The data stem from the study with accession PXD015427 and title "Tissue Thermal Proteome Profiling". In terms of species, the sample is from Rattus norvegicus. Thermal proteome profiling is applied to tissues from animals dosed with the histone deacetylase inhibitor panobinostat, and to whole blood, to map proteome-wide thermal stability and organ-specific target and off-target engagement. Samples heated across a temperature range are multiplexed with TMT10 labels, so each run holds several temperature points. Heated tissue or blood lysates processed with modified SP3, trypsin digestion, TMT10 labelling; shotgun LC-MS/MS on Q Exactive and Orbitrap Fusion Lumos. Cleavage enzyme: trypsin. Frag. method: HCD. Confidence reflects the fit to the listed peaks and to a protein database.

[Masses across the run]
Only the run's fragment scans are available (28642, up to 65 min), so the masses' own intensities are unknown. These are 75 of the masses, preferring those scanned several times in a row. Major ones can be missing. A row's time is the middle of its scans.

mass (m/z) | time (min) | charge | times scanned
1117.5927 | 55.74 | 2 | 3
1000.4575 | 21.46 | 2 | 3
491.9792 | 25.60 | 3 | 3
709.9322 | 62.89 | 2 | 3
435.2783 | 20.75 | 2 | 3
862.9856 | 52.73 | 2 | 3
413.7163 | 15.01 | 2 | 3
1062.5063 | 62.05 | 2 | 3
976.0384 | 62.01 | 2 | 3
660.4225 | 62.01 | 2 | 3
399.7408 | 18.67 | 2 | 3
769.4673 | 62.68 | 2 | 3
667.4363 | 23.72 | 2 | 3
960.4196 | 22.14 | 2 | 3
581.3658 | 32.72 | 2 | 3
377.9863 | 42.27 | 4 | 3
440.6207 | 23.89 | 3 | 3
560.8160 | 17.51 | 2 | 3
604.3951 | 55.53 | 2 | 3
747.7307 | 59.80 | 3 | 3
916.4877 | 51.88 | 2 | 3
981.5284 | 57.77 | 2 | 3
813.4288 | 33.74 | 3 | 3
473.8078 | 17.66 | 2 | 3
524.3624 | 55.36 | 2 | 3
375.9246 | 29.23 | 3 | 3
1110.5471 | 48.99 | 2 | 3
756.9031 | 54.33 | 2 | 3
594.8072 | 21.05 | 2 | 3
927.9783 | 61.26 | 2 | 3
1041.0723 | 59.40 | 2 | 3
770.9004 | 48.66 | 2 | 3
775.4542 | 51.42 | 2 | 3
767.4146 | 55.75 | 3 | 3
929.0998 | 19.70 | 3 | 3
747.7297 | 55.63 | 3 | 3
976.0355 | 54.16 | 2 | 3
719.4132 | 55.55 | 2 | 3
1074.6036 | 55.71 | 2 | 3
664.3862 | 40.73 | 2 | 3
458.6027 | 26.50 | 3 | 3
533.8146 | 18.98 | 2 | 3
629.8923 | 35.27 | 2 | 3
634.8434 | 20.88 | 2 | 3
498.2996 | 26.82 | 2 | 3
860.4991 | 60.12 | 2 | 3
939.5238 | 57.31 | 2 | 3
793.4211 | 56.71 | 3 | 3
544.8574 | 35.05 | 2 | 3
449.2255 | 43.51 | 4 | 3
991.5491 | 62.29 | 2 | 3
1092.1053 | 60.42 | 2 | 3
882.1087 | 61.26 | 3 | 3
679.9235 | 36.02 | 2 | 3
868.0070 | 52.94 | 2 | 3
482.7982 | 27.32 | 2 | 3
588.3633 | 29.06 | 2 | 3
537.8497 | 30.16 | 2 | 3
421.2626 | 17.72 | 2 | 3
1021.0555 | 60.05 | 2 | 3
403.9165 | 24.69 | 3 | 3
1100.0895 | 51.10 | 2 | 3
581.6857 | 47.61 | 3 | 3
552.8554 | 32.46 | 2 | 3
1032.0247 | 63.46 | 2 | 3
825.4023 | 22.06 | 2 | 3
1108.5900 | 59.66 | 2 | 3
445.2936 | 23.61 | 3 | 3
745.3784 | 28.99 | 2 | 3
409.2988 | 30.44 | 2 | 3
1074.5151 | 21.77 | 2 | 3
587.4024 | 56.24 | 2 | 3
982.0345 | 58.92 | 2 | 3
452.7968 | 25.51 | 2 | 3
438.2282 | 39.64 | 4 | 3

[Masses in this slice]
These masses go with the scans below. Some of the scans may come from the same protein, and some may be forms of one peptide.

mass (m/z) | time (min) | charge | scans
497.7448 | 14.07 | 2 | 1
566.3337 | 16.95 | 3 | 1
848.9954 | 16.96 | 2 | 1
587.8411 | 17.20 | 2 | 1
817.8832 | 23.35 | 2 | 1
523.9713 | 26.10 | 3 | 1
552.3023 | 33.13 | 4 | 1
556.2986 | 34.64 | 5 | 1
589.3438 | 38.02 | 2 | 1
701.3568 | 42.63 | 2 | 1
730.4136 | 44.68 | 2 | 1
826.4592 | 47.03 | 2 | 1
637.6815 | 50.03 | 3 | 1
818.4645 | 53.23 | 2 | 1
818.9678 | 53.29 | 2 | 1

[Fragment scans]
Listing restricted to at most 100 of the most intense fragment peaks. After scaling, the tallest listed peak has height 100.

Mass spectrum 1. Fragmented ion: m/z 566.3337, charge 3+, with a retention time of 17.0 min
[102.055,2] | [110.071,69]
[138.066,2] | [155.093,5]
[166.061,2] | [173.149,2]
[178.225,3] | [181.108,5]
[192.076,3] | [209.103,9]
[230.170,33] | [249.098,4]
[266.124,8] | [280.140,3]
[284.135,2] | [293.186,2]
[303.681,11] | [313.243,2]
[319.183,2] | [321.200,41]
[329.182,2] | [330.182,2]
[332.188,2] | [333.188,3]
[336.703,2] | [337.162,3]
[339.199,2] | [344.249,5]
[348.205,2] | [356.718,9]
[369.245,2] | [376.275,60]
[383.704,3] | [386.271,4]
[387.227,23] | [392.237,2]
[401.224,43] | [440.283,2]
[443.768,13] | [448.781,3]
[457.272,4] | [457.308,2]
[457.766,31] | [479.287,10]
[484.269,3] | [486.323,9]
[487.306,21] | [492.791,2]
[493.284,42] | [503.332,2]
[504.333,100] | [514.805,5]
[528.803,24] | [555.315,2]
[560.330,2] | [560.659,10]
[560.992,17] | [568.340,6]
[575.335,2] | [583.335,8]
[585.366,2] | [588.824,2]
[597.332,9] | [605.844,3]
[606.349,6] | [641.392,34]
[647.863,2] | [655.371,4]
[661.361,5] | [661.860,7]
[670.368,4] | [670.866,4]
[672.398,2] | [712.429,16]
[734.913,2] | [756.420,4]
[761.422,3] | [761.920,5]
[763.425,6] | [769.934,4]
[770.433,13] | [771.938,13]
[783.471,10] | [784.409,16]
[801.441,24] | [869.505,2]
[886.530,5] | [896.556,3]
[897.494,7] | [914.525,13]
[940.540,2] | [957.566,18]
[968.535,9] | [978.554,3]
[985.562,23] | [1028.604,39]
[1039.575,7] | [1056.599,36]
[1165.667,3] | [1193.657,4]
Peak annotations: 376.275 (y1 +K[TMT6plex]); 504.333 (y2 +Q); 641.392 (y3 +H); 321.200 (y3^2); 712.429 (y4 +A); 356.718 (y4^2); 783.471 (y5 +A); 392.237 (y5^2); 896.556 (y6 +L); 448.781 (y6^2); 386.271 (b1 +[TMT6plex]-R); 457.308 (b2 +A); 585.366 (b3 +Q); 293.186 (b3^2); 672.398 (b4 +S); 336.703 (b4^2); 801.441 (b5 +E); 401.224 (b5^2); 914.525 (b6 +L); 457.766 (b6^2); 985.562 (b7 +A); 493.284 (b7^2); 1056.599 (b8 +A); 528.803 (b8^2); 1193.657 (b9 +H); 597.332 (b9^2); 661.361 (b10^2 +Q); 486.323 (y2-H2O); 487.306 (y2-NH3); 348.205 (y4-NH3^2); 440.283 (b2-NH3); 568.340 (b3-NH3); 655.371 (b4-NH3); 784.409 (b5-NH3); 897.494 (b6-NH3); 968.535 (b7-NH3); 1039.575 (b8-NH3); 588.824 (b9-NH3^2); 886.530 (a6); 957.566 (a7); 1028.604 (a8); 1165.667 (a9); 560.330 (p-H2O^3); 560.659 (p-NH3^3); 181.108 (internal AH-CO); 209.103 (internal AH); 266.124 (internal HQ); 280.140 (internal AAH); 337.162 (internal AHQ); 102.055 (immonium E); 110.071 (immonium H); 230.170 (cleaved tag); 560.992 (p-NH3^3+i); 661.860 (b10^2+i)
Hits:
#1 [TMT6plex]-RAQSELAAHQK[TMT6plex], almost certain, 99%

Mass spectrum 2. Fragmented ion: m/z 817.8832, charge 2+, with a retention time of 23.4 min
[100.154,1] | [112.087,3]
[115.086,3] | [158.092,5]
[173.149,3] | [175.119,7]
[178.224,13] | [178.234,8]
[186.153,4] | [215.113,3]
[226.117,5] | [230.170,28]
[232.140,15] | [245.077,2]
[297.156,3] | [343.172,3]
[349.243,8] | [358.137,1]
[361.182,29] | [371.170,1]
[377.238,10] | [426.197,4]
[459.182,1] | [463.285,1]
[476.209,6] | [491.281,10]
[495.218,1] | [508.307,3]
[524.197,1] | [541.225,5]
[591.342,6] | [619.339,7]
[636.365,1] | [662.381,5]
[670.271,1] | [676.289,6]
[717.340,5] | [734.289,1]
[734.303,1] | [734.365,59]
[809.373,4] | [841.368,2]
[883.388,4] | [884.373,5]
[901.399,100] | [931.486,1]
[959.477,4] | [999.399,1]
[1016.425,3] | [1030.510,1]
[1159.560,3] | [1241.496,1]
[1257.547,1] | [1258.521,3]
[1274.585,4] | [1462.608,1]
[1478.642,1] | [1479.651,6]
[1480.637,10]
Peak annotations: 175.119 (y1 +R); 232.140 (y2 +G); 361.182 (y3 +E); 476.209 (y4 +D); 676.289 (y6 +AE); 901.399 (y8 +PQ); 1016.425 (y9 +D); 1258.521 (y11 +NQ); 377.238 (b1 +[TMT6plex]-F); 491.281 (b2 +N); 619.339 (b3 +Q); 734.365 (b4 +D); 959.477 (b6 +PQ); 1030.510 (b7 +A); 1159.560 (b8 +E); 1274.585 (b9 +D); 158.092 (y1-NH3); 215.113 (y2-NH3); 343.172 (y3-H2O); 459.182 (y4-NH3); 883.388 (y8-H2O); 884.373 (y8-NH3); 999.399 (y9-NH3); 1241.496 (y11-NH3); 717.340 (b4-NH3); 1257.547 (b9-NH3); 349.243 (a1); 463.285 (a2); 591.342 (a3); 931.486 (a6); 809.373 (p-NH3^2); 226.117 (internal PQ); 245.077 (internal ED); 297.156 (internal PQA); 358.137 (internal NQD); 426.197 (internal PQAE); 541.225 (internal PQAED); 670.271 (internal PQAEDE); 112.087 (immonium R-NH3); 230.170 (cleaved tag)
Hits:
#1 [TMT6plex]-FNQDPQAEDEGR, almost certain, 99%

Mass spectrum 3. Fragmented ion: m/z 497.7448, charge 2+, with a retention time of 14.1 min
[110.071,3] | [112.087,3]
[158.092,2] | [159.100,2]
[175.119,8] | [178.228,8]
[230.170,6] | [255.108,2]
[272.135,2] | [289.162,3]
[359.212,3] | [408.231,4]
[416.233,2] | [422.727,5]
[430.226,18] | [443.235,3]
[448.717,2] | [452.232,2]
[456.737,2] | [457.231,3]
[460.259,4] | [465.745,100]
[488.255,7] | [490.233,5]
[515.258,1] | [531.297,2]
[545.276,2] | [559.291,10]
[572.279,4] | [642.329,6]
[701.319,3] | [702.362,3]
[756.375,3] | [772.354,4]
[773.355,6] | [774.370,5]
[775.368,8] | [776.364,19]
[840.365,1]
Peak annotations: none made
Hits: no peptide assigned

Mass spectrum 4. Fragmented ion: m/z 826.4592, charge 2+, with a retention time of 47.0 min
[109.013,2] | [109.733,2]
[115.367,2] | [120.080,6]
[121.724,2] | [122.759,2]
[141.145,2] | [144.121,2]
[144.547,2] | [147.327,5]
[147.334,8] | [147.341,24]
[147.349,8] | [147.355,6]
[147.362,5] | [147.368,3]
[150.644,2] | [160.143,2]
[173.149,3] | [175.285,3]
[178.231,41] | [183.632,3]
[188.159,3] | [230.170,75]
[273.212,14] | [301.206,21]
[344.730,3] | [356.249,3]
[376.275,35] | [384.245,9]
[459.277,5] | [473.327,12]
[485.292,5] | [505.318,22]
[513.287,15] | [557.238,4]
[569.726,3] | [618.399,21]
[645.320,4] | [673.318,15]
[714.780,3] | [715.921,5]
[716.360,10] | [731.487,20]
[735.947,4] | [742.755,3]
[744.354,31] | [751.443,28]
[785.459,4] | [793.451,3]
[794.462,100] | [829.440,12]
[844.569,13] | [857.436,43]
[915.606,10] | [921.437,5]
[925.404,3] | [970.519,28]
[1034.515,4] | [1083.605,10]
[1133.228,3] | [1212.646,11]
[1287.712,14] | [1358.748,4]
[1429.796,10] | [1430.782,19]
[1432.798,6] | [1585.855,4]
Peak annotations: 376.275 (y1 +K[TMT6plex]); 505.318 (y2 +E); 618.399 (y3 +L); 731.487 (y4 +L); 844.569 (y5 +L); 915.606 (y6 +A); 301.206 (b1 +[TMT6plex]-A); 921.437 (b6); 1034.515 (b7 +L); 1287.712 (y9-CH4SO); 384.245 (b2-CH4SO); 513.287 (b3-CH4SO); 673.318 (b4-CH4SO); 744.354 (b5-CH4SO); 857.436 (b6-CH4SO); 970.519 (b7-CH4SO); 1083.605 (b8-CH4SO); 1212.646 (b9-CH4SO); 273.212 (a1); 794.462 (p-CH4SO^2); 230.170 (cleaved tag)
Hits:
#1 [TMT6plex]-AM[Oxidation]EC[Carbamidomethyl]ALLLEK[TMT6plex], almost certain, 99%

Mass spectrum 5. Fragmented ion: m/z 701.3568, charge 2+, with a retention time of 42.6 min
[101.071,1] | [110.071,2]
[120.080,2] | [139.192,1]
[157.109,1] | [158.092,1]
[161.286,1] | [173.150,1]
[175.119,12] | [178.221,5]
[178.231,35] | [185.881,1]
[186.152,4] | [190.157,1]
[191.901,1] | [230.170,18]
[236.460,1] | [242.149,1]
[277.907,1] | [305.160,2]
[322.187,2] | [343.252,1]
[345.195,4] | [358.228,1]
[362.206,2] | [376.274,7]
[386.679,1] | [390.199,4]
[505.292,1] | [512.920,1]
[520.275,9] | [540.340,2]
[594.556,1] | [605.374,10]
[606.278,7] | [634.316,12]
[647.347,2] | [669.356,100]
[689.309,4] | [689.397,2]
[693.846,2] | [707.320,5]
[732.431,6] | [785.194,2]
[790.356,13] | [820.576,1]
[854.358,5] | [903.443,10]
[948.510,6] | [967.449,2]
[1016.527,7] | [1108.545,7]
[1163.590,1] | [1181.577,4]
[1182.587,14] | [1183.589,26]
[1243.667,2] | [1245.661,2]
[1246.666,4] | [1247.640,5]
Peak annotations: 175.119 (y1 +R); 322.187 (y2 +F); 390.199 (b1 +[TMT6plex]-C[Carbamidomethyl]); 606.278 (b3 +SE); 707.320 (b4 +T); 854.358 (b5 +M[Oxidation]); 967.449 (b6 +L); 157.109 (y1-H2O); 158.092 (y1-NH3); 305.160 (y2-NH3); 948.510 (y8-CH4SO); 689.309 (b4-H2O); 790.356 (b5-CH4SO); 903.443 (b6-CH4SO); 1016.527 (b7-CH4SO); 1163.590 (b8-CH4SO); 362.206 (a1); 669.356 (p-CH4SO^2); 120.080 (immonium F); 230.170 (cleaved tag)
Hits:
#1 [TMT6plex]-C[Carbamidomethyl]SETM[Oxidation]LLFR, highly likely, 90%

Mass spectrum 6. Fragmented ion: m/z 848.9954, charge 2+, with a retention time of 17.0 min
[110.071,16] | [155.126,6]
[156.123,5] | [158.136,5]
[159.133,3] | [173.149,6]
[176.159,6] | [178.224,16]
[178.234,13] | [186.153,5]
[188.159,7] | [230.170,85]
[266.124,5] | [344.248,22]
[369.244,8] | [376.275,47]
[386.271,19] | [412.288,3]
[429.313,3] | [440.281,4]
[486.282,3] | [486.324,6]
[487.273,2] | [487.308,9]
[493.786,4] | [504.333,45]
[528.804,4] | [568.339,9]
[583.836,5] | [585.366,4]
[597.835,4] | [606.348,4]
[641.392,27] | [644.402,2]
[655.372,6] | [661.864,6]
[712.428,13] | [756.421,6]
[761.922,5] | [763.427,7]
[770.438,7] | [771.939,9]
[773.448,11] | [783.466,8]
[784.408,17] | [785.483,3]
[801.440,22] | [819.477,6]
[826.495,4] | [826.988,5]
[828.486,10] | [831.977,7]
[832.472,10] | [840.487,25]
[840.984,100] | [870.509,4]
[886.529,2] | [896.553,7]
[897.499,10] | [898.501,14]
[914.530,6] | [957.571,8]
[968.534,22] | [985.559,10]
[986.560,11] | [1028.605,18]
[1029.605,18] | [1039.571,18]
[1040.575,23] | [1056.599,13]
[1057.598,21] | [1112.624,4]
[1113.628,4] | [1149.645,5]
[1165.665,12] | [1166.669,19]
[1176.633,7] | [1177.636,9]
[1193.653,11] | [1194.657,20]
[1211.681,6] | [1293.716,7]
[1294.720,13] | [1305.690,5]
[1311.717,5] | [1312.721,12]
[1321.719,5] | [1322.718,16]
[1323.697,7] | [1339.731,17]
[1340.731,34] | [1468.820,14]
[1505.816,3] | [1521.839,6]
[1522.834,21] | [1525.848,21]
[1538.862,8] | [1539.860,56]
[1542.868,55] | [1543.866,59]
Same neutral mass as scan 1, at another charge and at about the same time. Recurring here: scan 1's b8^2, b9, y1, y2, y3, y4, y5 and y6.
Peak annotations: 376.275 (y1 +K[TMT6plex]); 504.333 (y2 +Q); 641.392 (y3 +H); 712.428 (y4 +A); 783.466 (y5 +A); 896.553 (y6 +L); 1112.624 (y8 +SE); 1311.717 (y10 +AQ); 386.271 (b1 +[TMT6plex]-R); 585.366 (b3 +AQ); 801.440 (b5 +SE); 914.530 (b6 +L); 985.559 (b7 +A); 1056.599 (b8 +A); 528.804 (b8^2); 1193.653 (b9 +H); 1321.719 (b10 +Q); 486.324 (y2-H2O); 487.308 (y2-NH3); 1293.716 (y10-H2O); 440.281 (b2-NH3); 568.339 (b3-NH3); 655.372 (b4-NH3); 784.408 (b5-NH3); 897.499 (b6-NH3); 968.534 (b7-NH3); 1039.571 (b8-NH3); 1176.633 (b9-NH3); 429.313 (a2); 773.448 (a5); 886.529 (a6); 957.571 (a7); 1028.605 (a8); 1165.665 (a9); 840.487 (p-NH3^2); 110.071 (immonium H); 230.170 (cleaved tag); 986.560 (b7+i); 1029.605 (a8+i); 1040.575 (b8-NH3+i); 1113.628 (y8+i); 1177.636 (b9-NH3+i)
Hits:
#1 [TMT6plex]-RAQSELAAHQK[TMT6plex], almost certain, 99%

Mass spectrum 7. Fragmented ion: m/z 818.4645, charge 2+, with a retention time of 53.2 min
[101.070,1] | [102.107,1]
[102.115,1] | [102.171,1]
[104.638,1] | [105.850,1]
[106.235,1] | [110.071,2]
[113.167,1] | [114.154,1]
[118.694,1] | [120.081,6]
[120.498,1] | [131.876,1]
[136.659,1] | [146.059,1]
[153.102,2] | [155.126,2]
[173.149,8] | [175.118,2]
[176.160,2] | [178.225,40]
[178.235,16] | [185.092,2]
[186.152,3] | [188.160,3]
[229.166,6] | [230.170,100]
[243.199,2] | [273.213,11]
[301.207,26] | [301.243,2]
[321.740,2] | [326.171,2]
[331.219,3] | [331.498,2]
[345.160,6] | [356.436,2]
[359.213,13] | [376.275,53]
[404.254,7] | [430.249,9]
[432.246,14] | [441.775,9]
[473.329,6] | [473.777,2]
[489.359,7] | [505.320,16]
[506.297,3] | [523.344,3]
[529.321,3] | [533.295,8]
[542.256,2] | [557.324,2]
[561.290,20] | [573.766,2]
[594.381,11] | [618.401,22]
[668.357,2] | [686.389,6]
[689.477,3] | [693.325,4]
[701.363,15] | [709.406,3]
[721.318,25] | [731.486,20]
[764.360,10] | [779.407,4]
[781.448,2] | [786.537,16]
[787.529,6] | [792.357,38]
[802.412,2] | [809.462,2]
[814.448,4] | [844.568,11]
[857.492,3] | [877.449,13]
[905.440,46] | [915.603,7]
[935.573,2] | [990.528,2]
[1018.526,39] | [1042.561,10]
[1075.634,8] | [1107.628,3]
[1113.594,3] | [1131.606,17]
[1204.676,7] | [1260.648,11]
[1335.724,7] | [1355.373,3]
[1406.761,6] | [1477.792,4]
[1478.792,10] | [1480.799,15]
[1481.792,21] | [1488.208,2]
Relative to scan 4, this peptide measures about 15.99 Da lighter. Shared peaks include scan 4's b1, y1, y2, y3, y4, y5 and y6. Moved by the same mass: scan 4's b6 to 905.440, b7 to 1018.526.
Peak annotations: 376.275 (y1 +K[TMT6plex]); 505.320 (y2 +E); 618.401 (y3 +L); 731.486 (y4 +L); 844.568 (y5 +L); 915.603 (y6 +A); 1075.634 (y7 +C[Carbamidomethyl]); 1204.676 (y8 +E); 1335.724 (y9 +M); 668.357 (y9^2); 301.207 (b1 +[TMT6plex]-A); 432.246 (b2 +M); 561.290 (b3 +E); 721.318 (b4 +C[Carbamidomethyl]); 792.357 (b5 +A); 905.440 (b6 +L); 1018.526 (b7 +L); 1131.606 (b8 +L); 1260.648 (b9 +E); 529.321 (y7-H2O^2); 1113.594 (b8-H2O); 273.213 (a1); 404.254 (a2); 533.295 (a3); 693.325 (a4); 764.360 (a5); 877.449 (a6); 990.528 (a7); 809.462 (p-H2O^2); 345.160 (internal C[Carbamidomethyl]AL); 230.170 (cleaved tag)
Hits:
#1 [TMT6plex]-AMEC[Carbamidomethyl]ALLLEK[TMT6plex], almost certain, 99%
Likely co-fragmented peptide: [TMT6plex]-EAVGDLLDAFK[TMT6plex] (2+), giving 430.249 (b2); 523.344 (y2); 594.381 (y3); 701.363 (b5); 709.406 (y4); 814.448 (b6); 935.573 (y6); 1042.561 (b8); 1107.628 (y8)

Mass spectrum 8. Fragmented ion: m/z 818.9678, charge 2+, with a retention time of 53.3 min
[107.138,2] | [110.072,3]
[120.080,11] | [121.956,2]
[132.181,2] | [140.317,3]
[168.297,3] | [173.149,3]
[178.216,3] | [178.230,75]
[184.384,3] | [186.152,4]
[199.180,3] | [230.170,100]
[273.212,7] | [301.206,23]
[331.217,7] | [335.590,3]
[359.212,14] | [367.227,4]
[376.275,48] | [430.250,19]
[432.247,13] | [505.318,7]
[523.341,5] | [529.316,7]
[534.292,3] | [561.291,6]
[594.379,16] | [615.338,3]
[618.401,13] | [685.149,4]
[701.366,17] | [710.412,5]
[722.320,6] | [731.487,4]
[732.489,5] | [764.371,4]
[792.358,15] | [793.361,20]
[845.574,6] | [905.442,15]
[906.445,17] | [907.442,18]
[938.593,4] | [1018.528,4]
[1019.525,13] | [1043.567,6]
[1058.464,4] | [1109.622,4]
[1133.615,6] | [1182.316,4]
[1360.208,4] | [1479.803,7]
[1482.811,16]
Peak annotations: 376.275 (y1 +K[TMT6plex]); 505.318 (y2 +E); 618.401 (y3 +L); 731.487 (y4 +L); 301.206 (b1 +[TMT6plex]-A); 432.247 (b2 +M); 561.291 (b3 +E); 792.358 (b5 +C[Carbamidomethyl]A); 905.442 (b6 +L); 1018.528 (b7 +L); 529.316 (y7-H2O^2); 273.212 (a1); 230.170 (cleaved tag); 732.489 (y4+i); 793.361 (b5+i); 906.445 (b6+i); 907.442 (b6+2i); 1019.525 (b7+i)
Hits:
#1 [TMT6plex]-AMEC[Carbamidomethyl]ALLLEK[TMT6plex] selected as M+1, almost certain, 99%

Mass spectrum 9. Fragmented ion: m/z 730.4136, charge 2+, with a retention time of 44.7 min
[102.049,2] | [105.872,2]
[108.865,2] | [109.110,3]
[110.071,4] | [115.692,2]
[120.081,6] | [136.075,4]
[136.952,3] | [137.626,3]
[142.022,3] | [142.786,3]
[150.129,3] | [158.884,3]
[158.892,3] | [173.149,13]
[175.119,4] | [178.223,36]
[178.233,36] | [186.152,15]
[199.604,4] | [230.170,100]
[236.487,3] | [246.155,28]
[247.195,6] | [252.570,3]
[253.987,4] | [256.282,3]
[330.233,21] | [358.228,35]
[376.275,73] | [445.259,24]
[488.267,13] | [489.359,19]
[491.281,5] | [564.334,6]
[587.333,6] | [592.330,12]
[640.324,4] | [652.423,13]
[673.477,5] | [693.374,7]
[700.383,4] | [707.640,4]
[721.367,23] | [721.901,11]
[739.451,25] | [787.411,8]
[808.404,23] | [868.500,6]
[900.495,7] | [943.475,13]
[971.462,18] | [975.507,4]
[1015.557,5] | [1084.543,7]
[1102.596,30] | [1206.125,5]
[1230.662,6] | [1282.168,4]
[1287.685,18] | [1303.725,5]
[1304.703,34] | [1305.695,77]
Peak annotations: 376.275 (y1 +K[TMT6plex]); 489.359 (y2 +L); 652.423 (y3 +Y); 739.451 (y4 +S); 868.500 (y5 +E); 1015.557 (y6 +F); 1102.596 (y7 +S); 358.228 (b1 +[TMT6plex]-Q); 445.259 (b2 +S); 592.330 (b3 +F); 721.367 (b4 +E); 808.404 (b5 +S); 971.462 (b6 +Y); 1084.543 (b7 +L); 330.233 (a1); 564.334 (a3); 693.374 (a4); 943.475 (a6); 721.901 (p-NH3^2); 120.081 (immonium F); 136.075 (immonium Y); 230.170 (cleaved tag)
Hits:
#1 [TMT6plex]-QSFESYLK[TMT6plex], almost certain, 99%
Likely co-fragmented peptide: [TMT6plex]-SGNVAELALK[TMT6plex] (2+), giving 488.267 (b3); 587.333 (b4); 673.477 (y4); 787.411 (b6); 900.495 (b7)

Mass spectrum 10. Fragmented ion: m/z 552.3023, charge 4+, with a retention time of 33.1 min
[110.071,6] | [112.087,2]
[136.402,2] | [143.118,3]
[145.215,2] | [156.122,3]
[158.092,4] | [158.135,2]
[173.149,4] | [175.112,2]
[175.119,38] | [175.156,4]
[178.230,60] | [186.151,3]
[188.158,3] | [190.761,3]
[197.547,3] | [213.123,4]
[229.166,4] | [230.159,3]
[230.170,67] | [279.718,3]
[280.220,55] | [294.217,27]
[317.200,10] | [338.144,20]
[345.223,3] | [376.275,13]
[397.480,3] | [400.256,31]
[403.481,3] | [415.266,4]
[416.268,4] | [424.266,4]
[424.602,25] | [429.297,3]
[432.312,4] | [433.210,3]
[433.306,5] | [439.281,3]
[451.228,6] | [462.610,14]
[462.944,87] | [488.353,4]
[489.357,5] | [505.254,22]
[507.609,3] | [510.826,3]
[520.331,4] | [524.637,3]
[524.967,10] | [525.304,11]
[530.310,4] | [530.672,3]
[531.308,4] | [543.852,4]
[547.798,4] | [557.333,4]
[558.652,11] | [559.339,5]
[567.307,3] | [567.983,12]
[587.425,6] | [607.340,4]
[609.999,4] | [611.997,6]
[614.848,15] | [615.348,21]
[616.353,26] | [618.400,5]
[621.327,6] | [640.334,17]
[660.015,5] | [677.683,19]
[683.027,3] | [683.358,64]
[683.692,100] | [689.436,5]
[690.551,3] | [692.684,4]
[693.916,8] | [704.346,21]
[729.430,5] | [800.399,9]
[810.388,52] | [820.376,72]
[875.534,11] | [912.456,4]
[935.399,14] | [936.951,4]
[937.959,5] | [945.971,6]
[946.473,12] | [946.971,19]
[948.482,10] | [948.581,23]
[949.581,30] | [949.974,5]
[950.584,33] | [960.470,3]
Peak annotations: 175.119 (y1 +R); 345.223 (y3 +GL); 505.254 (y4 +C[Carbamidomethyl]); 820.376 (y6 +WE); 935.399 (y7 +D); 704.346 (y9^2 +K[TMT6plex]D); 810.388 (y11^2 +PD); 587.425 (b1 +[TMT6plex]-K[TMT6plex]); 294.217 (b1^2); 400.256 (b3^2 +PD); 424.602 (b5^3 +K[TMT6plex]D); 693.916 (b6^2 +D); 462.944 (b6^3); 524.967 (b7^3 +W); 567.983 (b8^3 +E); 621.327 (b9^3 +C[Carbamidomethyl]); 640.334 (b10^3 +G); 158.092 (y1-NH3); 547.798 (p-H2O^4); 800.399 (internal PDK[TMT6plex]DD); 112.087 (immonium R-NH3); 230.170 (cleaved tag); 525.304 (b7^3+i)
Hits:
#1 [TMT6plex]-K[TMT6plex]PDK[TMT6plex]DDWEC[Carbamidomethyl]GLR, almost certain, 99%

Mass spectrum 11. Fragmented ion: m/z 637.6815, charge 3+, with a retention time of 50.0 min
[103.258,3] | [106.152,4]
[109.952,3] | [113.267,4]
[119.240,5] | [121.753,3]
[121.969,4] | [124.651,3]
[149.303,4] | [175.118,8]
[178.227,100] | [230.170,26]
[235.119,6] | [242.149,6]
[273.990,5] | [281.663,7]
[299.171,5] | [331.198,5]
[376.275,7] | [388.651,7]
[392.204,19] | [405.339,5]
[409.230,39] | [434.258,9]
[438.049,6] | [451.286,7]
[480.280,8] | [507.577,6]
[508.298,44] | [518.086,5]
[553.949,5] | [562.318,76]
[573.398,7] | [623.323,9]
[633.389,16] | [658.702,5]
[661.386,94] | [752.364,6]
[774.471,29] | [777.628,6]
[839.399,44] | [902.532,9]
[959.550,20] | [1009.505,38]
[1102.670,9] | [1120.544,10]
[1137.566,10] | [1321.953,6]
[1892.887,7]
Peak annotations: 175.118 (y1 +R); 409.230 (y3 +PH); 508.298 (y4 +V); 623.323 (y5 +D); 752.364 (y6 +E); 839.399 (y7 +S); 1009.505 (y9 +GI); 1137.566 (y10 +Q); 434.258 (b2 +[TMT6plex]-GF); 562.318 (b3 +Q); 661.386 (b4 +V); 774.471 (b5 +L); 902.532 (b6 +Q); 959.550 (b7 +G); 392.204 (y3-NH3); 1120.544 (y10-NH3); 633.389 (a4); 235.119 (internal PH); 242.149 (internal LQ); 299.171 (internal LQG); 230.170 (cleaved tag)
Hits:
#1 [TMT6plex]-GFQVLQGISEDVPHR, almost certain, 99%

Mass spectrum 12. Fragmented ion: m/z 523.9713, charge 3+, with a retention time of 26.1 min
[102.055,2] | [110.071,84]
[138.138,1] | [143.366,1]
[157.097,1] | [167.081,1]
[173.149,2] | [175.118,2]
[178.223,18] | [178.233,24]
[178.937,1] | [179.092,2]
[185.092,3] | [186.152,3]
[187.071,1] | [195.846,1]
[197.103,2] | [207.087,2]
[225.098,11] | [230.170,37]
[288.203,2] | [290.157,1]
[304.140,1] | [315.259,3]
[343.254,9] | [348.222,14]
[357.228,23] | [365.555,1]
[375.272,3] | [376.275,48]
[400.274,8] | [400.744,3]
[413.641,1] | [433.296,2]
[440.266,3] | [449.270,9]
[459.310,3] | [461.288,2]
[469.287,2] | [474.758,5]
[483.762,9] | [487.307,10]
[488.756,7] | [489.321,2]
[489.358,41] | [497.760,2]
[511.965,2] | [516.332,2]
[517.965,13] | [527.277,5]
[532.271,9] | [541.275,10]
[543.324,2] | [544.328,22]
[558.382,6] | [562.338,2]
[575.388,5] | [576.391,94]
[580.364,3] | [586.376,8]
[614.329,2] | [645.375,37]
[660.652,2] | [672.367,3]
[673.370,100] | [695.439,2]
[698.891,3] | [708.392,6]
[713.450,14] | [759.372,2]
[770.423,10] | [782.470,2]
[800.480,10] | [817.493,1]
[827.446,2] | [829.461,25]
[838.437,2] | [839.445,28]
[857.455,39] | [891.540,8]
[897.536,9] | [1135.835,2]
Peak annotations: 376.275 (y1 +K[TMT6plex]); 489.358 (y2 +I); 576.391 (y3 +S); 713.450 (y4 +H); 357.228 (y4^2); 800.480 (y5 +S); 400.744 (y5^2); 897.536 (y6 +P); 449.270 (y6^2); 614.329 (y10^2); 343.254 (b1 +[TMT6plex]-L); 400.274 (b2 +G); 487.307 (b3 +S); 544.328 (b4 +G); 673.370 (b5 +E); 770.423 (b6 +P); 857.455 (b7 +S); 497.760 (b8^2 +H); 541.275 (b9^2 +S); 558.382 (y3-H2O); 695.439 (y4-H2O); 348.222 (y4-H2O^2); 782.470 (y5-H2O); 440.266 (y6-H2O^2); 839.445 (b7-H2O); 488.756 (b8-H2O^2); 532.271 (b9-H2O^2); 315.259 (a1); 459.310 (a3); 516.332 (a4); 645.375 (a5); 829.461 (a7); 517.965 (p-H2O^3); 157.097 (internal PS-CO); 167.081 (internal PS-H2O); 185.092 (internal PS); 187.071 (internal GE); 197.103 (internal SH-CO); 207.087 (internal SH-H2O); 225.098 (internal SH); 102.055 (immonium E); 110.071 (immonium H); 230.170 (cleaved tag)
Hits:
#1 [TMT6plex]-LGSGEPSHSIK[TMT6plex], almost certain, 99%

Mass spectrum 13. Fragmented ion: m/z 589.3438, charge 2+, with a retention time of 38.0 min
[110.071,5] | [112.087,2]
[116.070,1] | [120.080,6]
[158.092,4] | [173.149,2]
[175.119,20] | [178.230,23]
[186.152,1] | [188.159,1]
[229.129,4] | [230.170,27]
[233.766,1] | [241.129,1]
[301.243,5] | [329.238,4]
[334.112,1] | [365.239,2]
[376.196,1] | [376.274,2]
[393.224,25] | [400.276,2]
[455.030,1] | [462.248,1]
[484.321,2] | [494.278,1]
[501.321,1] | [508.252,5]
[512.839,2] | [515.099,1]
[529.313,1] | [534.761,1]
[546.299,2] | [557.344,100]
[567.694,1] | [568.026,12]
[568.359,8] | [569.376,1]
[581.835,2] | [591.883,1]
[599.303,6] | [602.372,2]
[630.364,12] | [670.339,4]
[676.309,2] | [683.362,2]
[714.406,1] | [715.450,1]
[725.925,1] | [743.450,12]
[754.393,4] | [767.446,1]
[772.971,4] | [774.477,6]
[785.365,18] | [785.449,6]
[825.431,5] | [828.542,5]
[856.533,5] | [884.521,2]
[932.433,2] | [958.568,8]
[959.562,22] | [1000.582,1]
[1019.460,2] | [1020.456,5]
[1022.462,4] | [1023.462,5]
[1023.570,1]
Peak annotations: 175.119 (y1 +R); 329.238 (b1 +[TMT6plex]-V); 400.276 (b2 +A); 501.321 (b3 +T); 630.364 (b4 +E); 743.450 (b5 +L); 856.533 (b6 +I); 158.092 (y1-NH3); 484.321 (y4-CH4SO); 785.449 (y7-CH4SO); 301.243 (a1); 602.372 (a4); 715.450 (a5); 828.542 (a6); 557.344 (p-CH4SO^2); 112.087 (immonium R-NH3); 230.170 (cleaved tag)
Hits:
#1 [TMT6plex]-VATELIM[Oxidation]R, highly likely, 90%

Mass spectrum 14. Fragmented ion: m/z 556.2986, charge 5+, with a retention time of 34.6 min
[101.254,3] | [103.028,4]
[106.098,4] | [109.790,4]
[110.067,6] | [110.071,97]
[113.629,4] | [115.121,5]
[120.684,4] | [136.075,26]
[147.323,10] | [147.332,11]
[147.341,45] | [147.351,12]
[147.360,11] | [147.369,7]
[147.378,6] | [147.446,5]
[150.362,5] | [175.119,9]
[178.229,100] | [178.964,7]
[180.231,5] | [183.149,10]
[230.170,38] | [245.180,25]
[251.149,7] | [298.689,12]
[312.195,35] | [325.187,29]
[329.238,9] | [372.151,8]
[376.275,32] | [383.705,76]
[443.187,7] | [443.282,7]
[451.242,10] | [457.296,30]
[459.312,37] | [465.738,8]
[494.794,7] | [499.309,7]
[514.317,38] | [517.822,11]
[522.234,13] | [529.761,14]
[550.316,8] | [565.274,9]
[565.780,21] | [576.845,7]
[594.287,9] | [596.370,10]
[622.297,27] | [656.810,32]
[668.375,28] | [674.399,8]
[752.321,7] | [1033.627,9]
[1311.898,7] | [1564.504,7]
Peak annotations: none made
Hits: unassigned

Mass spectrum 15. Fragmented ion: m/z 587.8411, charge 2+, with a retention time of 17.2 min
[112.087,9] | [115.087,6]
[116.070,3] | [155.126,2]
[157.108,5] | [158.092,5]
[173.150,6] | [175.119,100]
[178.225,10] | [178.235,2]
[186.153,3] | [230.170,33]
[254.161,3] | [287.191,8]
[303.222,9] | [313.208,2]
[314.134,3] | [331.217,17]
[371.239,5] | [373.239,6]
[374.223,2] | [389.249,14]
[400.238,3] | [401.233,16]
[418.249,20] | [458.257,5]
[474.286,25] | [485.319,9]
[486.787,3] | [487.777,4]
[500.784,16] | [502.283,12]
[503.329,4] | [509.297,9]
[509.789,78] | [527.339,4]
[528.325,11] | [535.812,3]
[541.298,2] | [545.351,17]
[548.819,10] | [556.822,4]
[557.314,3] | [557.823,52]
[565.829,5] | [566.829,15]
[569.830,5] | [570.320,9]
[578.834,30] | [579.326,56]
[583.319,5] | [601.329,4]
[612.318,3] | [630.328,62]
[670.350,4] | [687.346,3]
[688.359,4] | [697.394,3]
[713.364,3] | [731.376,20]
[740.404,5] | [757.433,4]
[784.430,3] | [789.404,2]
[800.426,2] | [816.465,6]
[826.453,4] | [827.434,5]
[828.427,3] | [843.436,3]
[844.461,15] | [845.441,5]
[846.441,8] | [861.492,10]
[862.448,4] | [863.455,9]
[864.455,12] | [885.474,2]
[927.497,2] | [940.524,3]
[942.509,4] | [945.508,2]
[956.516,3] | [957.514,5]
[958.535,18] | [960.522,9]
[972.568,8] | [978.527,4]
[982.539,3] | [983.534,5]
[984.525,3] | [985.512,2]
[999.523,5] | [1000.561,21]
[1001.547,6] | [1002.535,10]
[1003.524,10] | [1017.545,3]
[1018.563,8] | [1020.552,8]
Peak annotations: 175.119 (y1 +R); 545.351 (y4 +TLR); 757.433 (y6 +PD); 331.217 (b1 +[TMT6plex]-T); 418.249 (b2 +S); 630.328 (b4 +PD); 731.376 (b5 +T); 844.461 (b6 +L); 1000.561 (b7 +R); 500.784 (b7^2); 157.108 (y1-H2O); 158.092 (y1-NH3); 313.208 (y2-H2O); 527.339 (y4-H2O); 528.325 (y4-NH3); 740.404 (y6-NH3); 827.434 (y7-NH3); 400.238 (b2-H2O); 612.318 (b4-H2O); 713.364 (b5-H2O); 826.453 (b6-H2O); 983.534 (b7-NH3); 303.222 (a1); 816.465 (a6); 972.568 (a7); 578.834 (p-H2O^2); 579.326 (p-NH3^2); 314.134 (internal PDT); 371.239 (internal TLR); 583.319 (internal PDTLR); 112.087 (immonium R-NH3); 230.170 (cleaved tag)
Hits:
#1 [TMT6plex]-TSPDTLRR, almost certain, 98%

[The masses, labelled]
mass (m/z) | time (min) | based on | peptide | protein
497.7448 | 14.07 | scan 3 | unknown | -
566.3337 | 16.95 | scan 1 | [TMT6plex]-RAQSELAAHQK[TMT6plex] | Psma1
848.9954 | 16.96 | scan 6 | [TMT6plex]-RAQSELAAHQK[TMT6plex] | Psma1
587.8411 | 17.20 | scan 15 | [TMT6plex]-TSPDTLRR | Srsf2
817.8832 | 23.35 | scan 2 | [TMT6plex]-FNQDPQAEDEGR | Ate1
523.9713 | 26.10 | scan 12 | [TMT6plex]-LGSGEPSHSIK[TMT6plex] | Ate1
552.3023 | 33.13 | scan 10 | [TMT6plex]-K[TMT6plex]PDK[TMT6plex]DDWEC[Carbamidomethyl]GLR | Ftmt
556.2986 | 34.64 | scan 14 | unknown | -
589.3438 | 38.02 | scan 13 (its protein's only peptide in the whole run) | [TMT6plex]-VATELIM[Oxidation]R | Rab43 (rests on one peptide)
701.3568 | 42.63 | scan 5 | [TMT6plex]-C[Carbamidomethyl]SETM[Oxidation]LLFR | Ate1
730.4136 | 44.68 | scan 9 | [TMT6plex]-QSFESYLK[TMT6plex] | Ints6
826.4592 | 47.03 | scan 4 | [TMT6plex]-AM[Oxidation]EC[Carbamidomethyl]ALLLEK[TMT6plex] | Ftmt
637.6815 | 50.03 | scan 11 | [TMT6plex]-GFQVLQGISEDVPHR | Ints6
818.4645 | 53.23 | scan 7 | [TMT6plex]-AMEC[Carbamidomethyl]ALLLEK[TMT6plex] | Ftmt
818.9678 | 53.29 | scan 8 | [TMT6plex]-AMEC[Carbamidomethyl]ALLLEK[TMT6plex] selected as M+1 | Ftmt

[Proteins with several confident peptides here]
- Scans 2, 5 and 12: 3 peptides of Arginyl-tRNA--protein transferase 1 (Ate1, A0A8I6AL43). These scans cover residues 180-190, 498-509 and 554-562 of its 563 residues.
- Scans 4, 7, 8 and 10: 2 peptides of Ferritin (Ftmt, D3ZUG8). These scans cover residues 143-164 of its 237 residues.
- Scans 9 and 11: 2 peptides of Integrator complex subunit 6 (Ints6, A0A8I6AP01). These scans cover residues 410-417 and 500-514 of its 883 residues.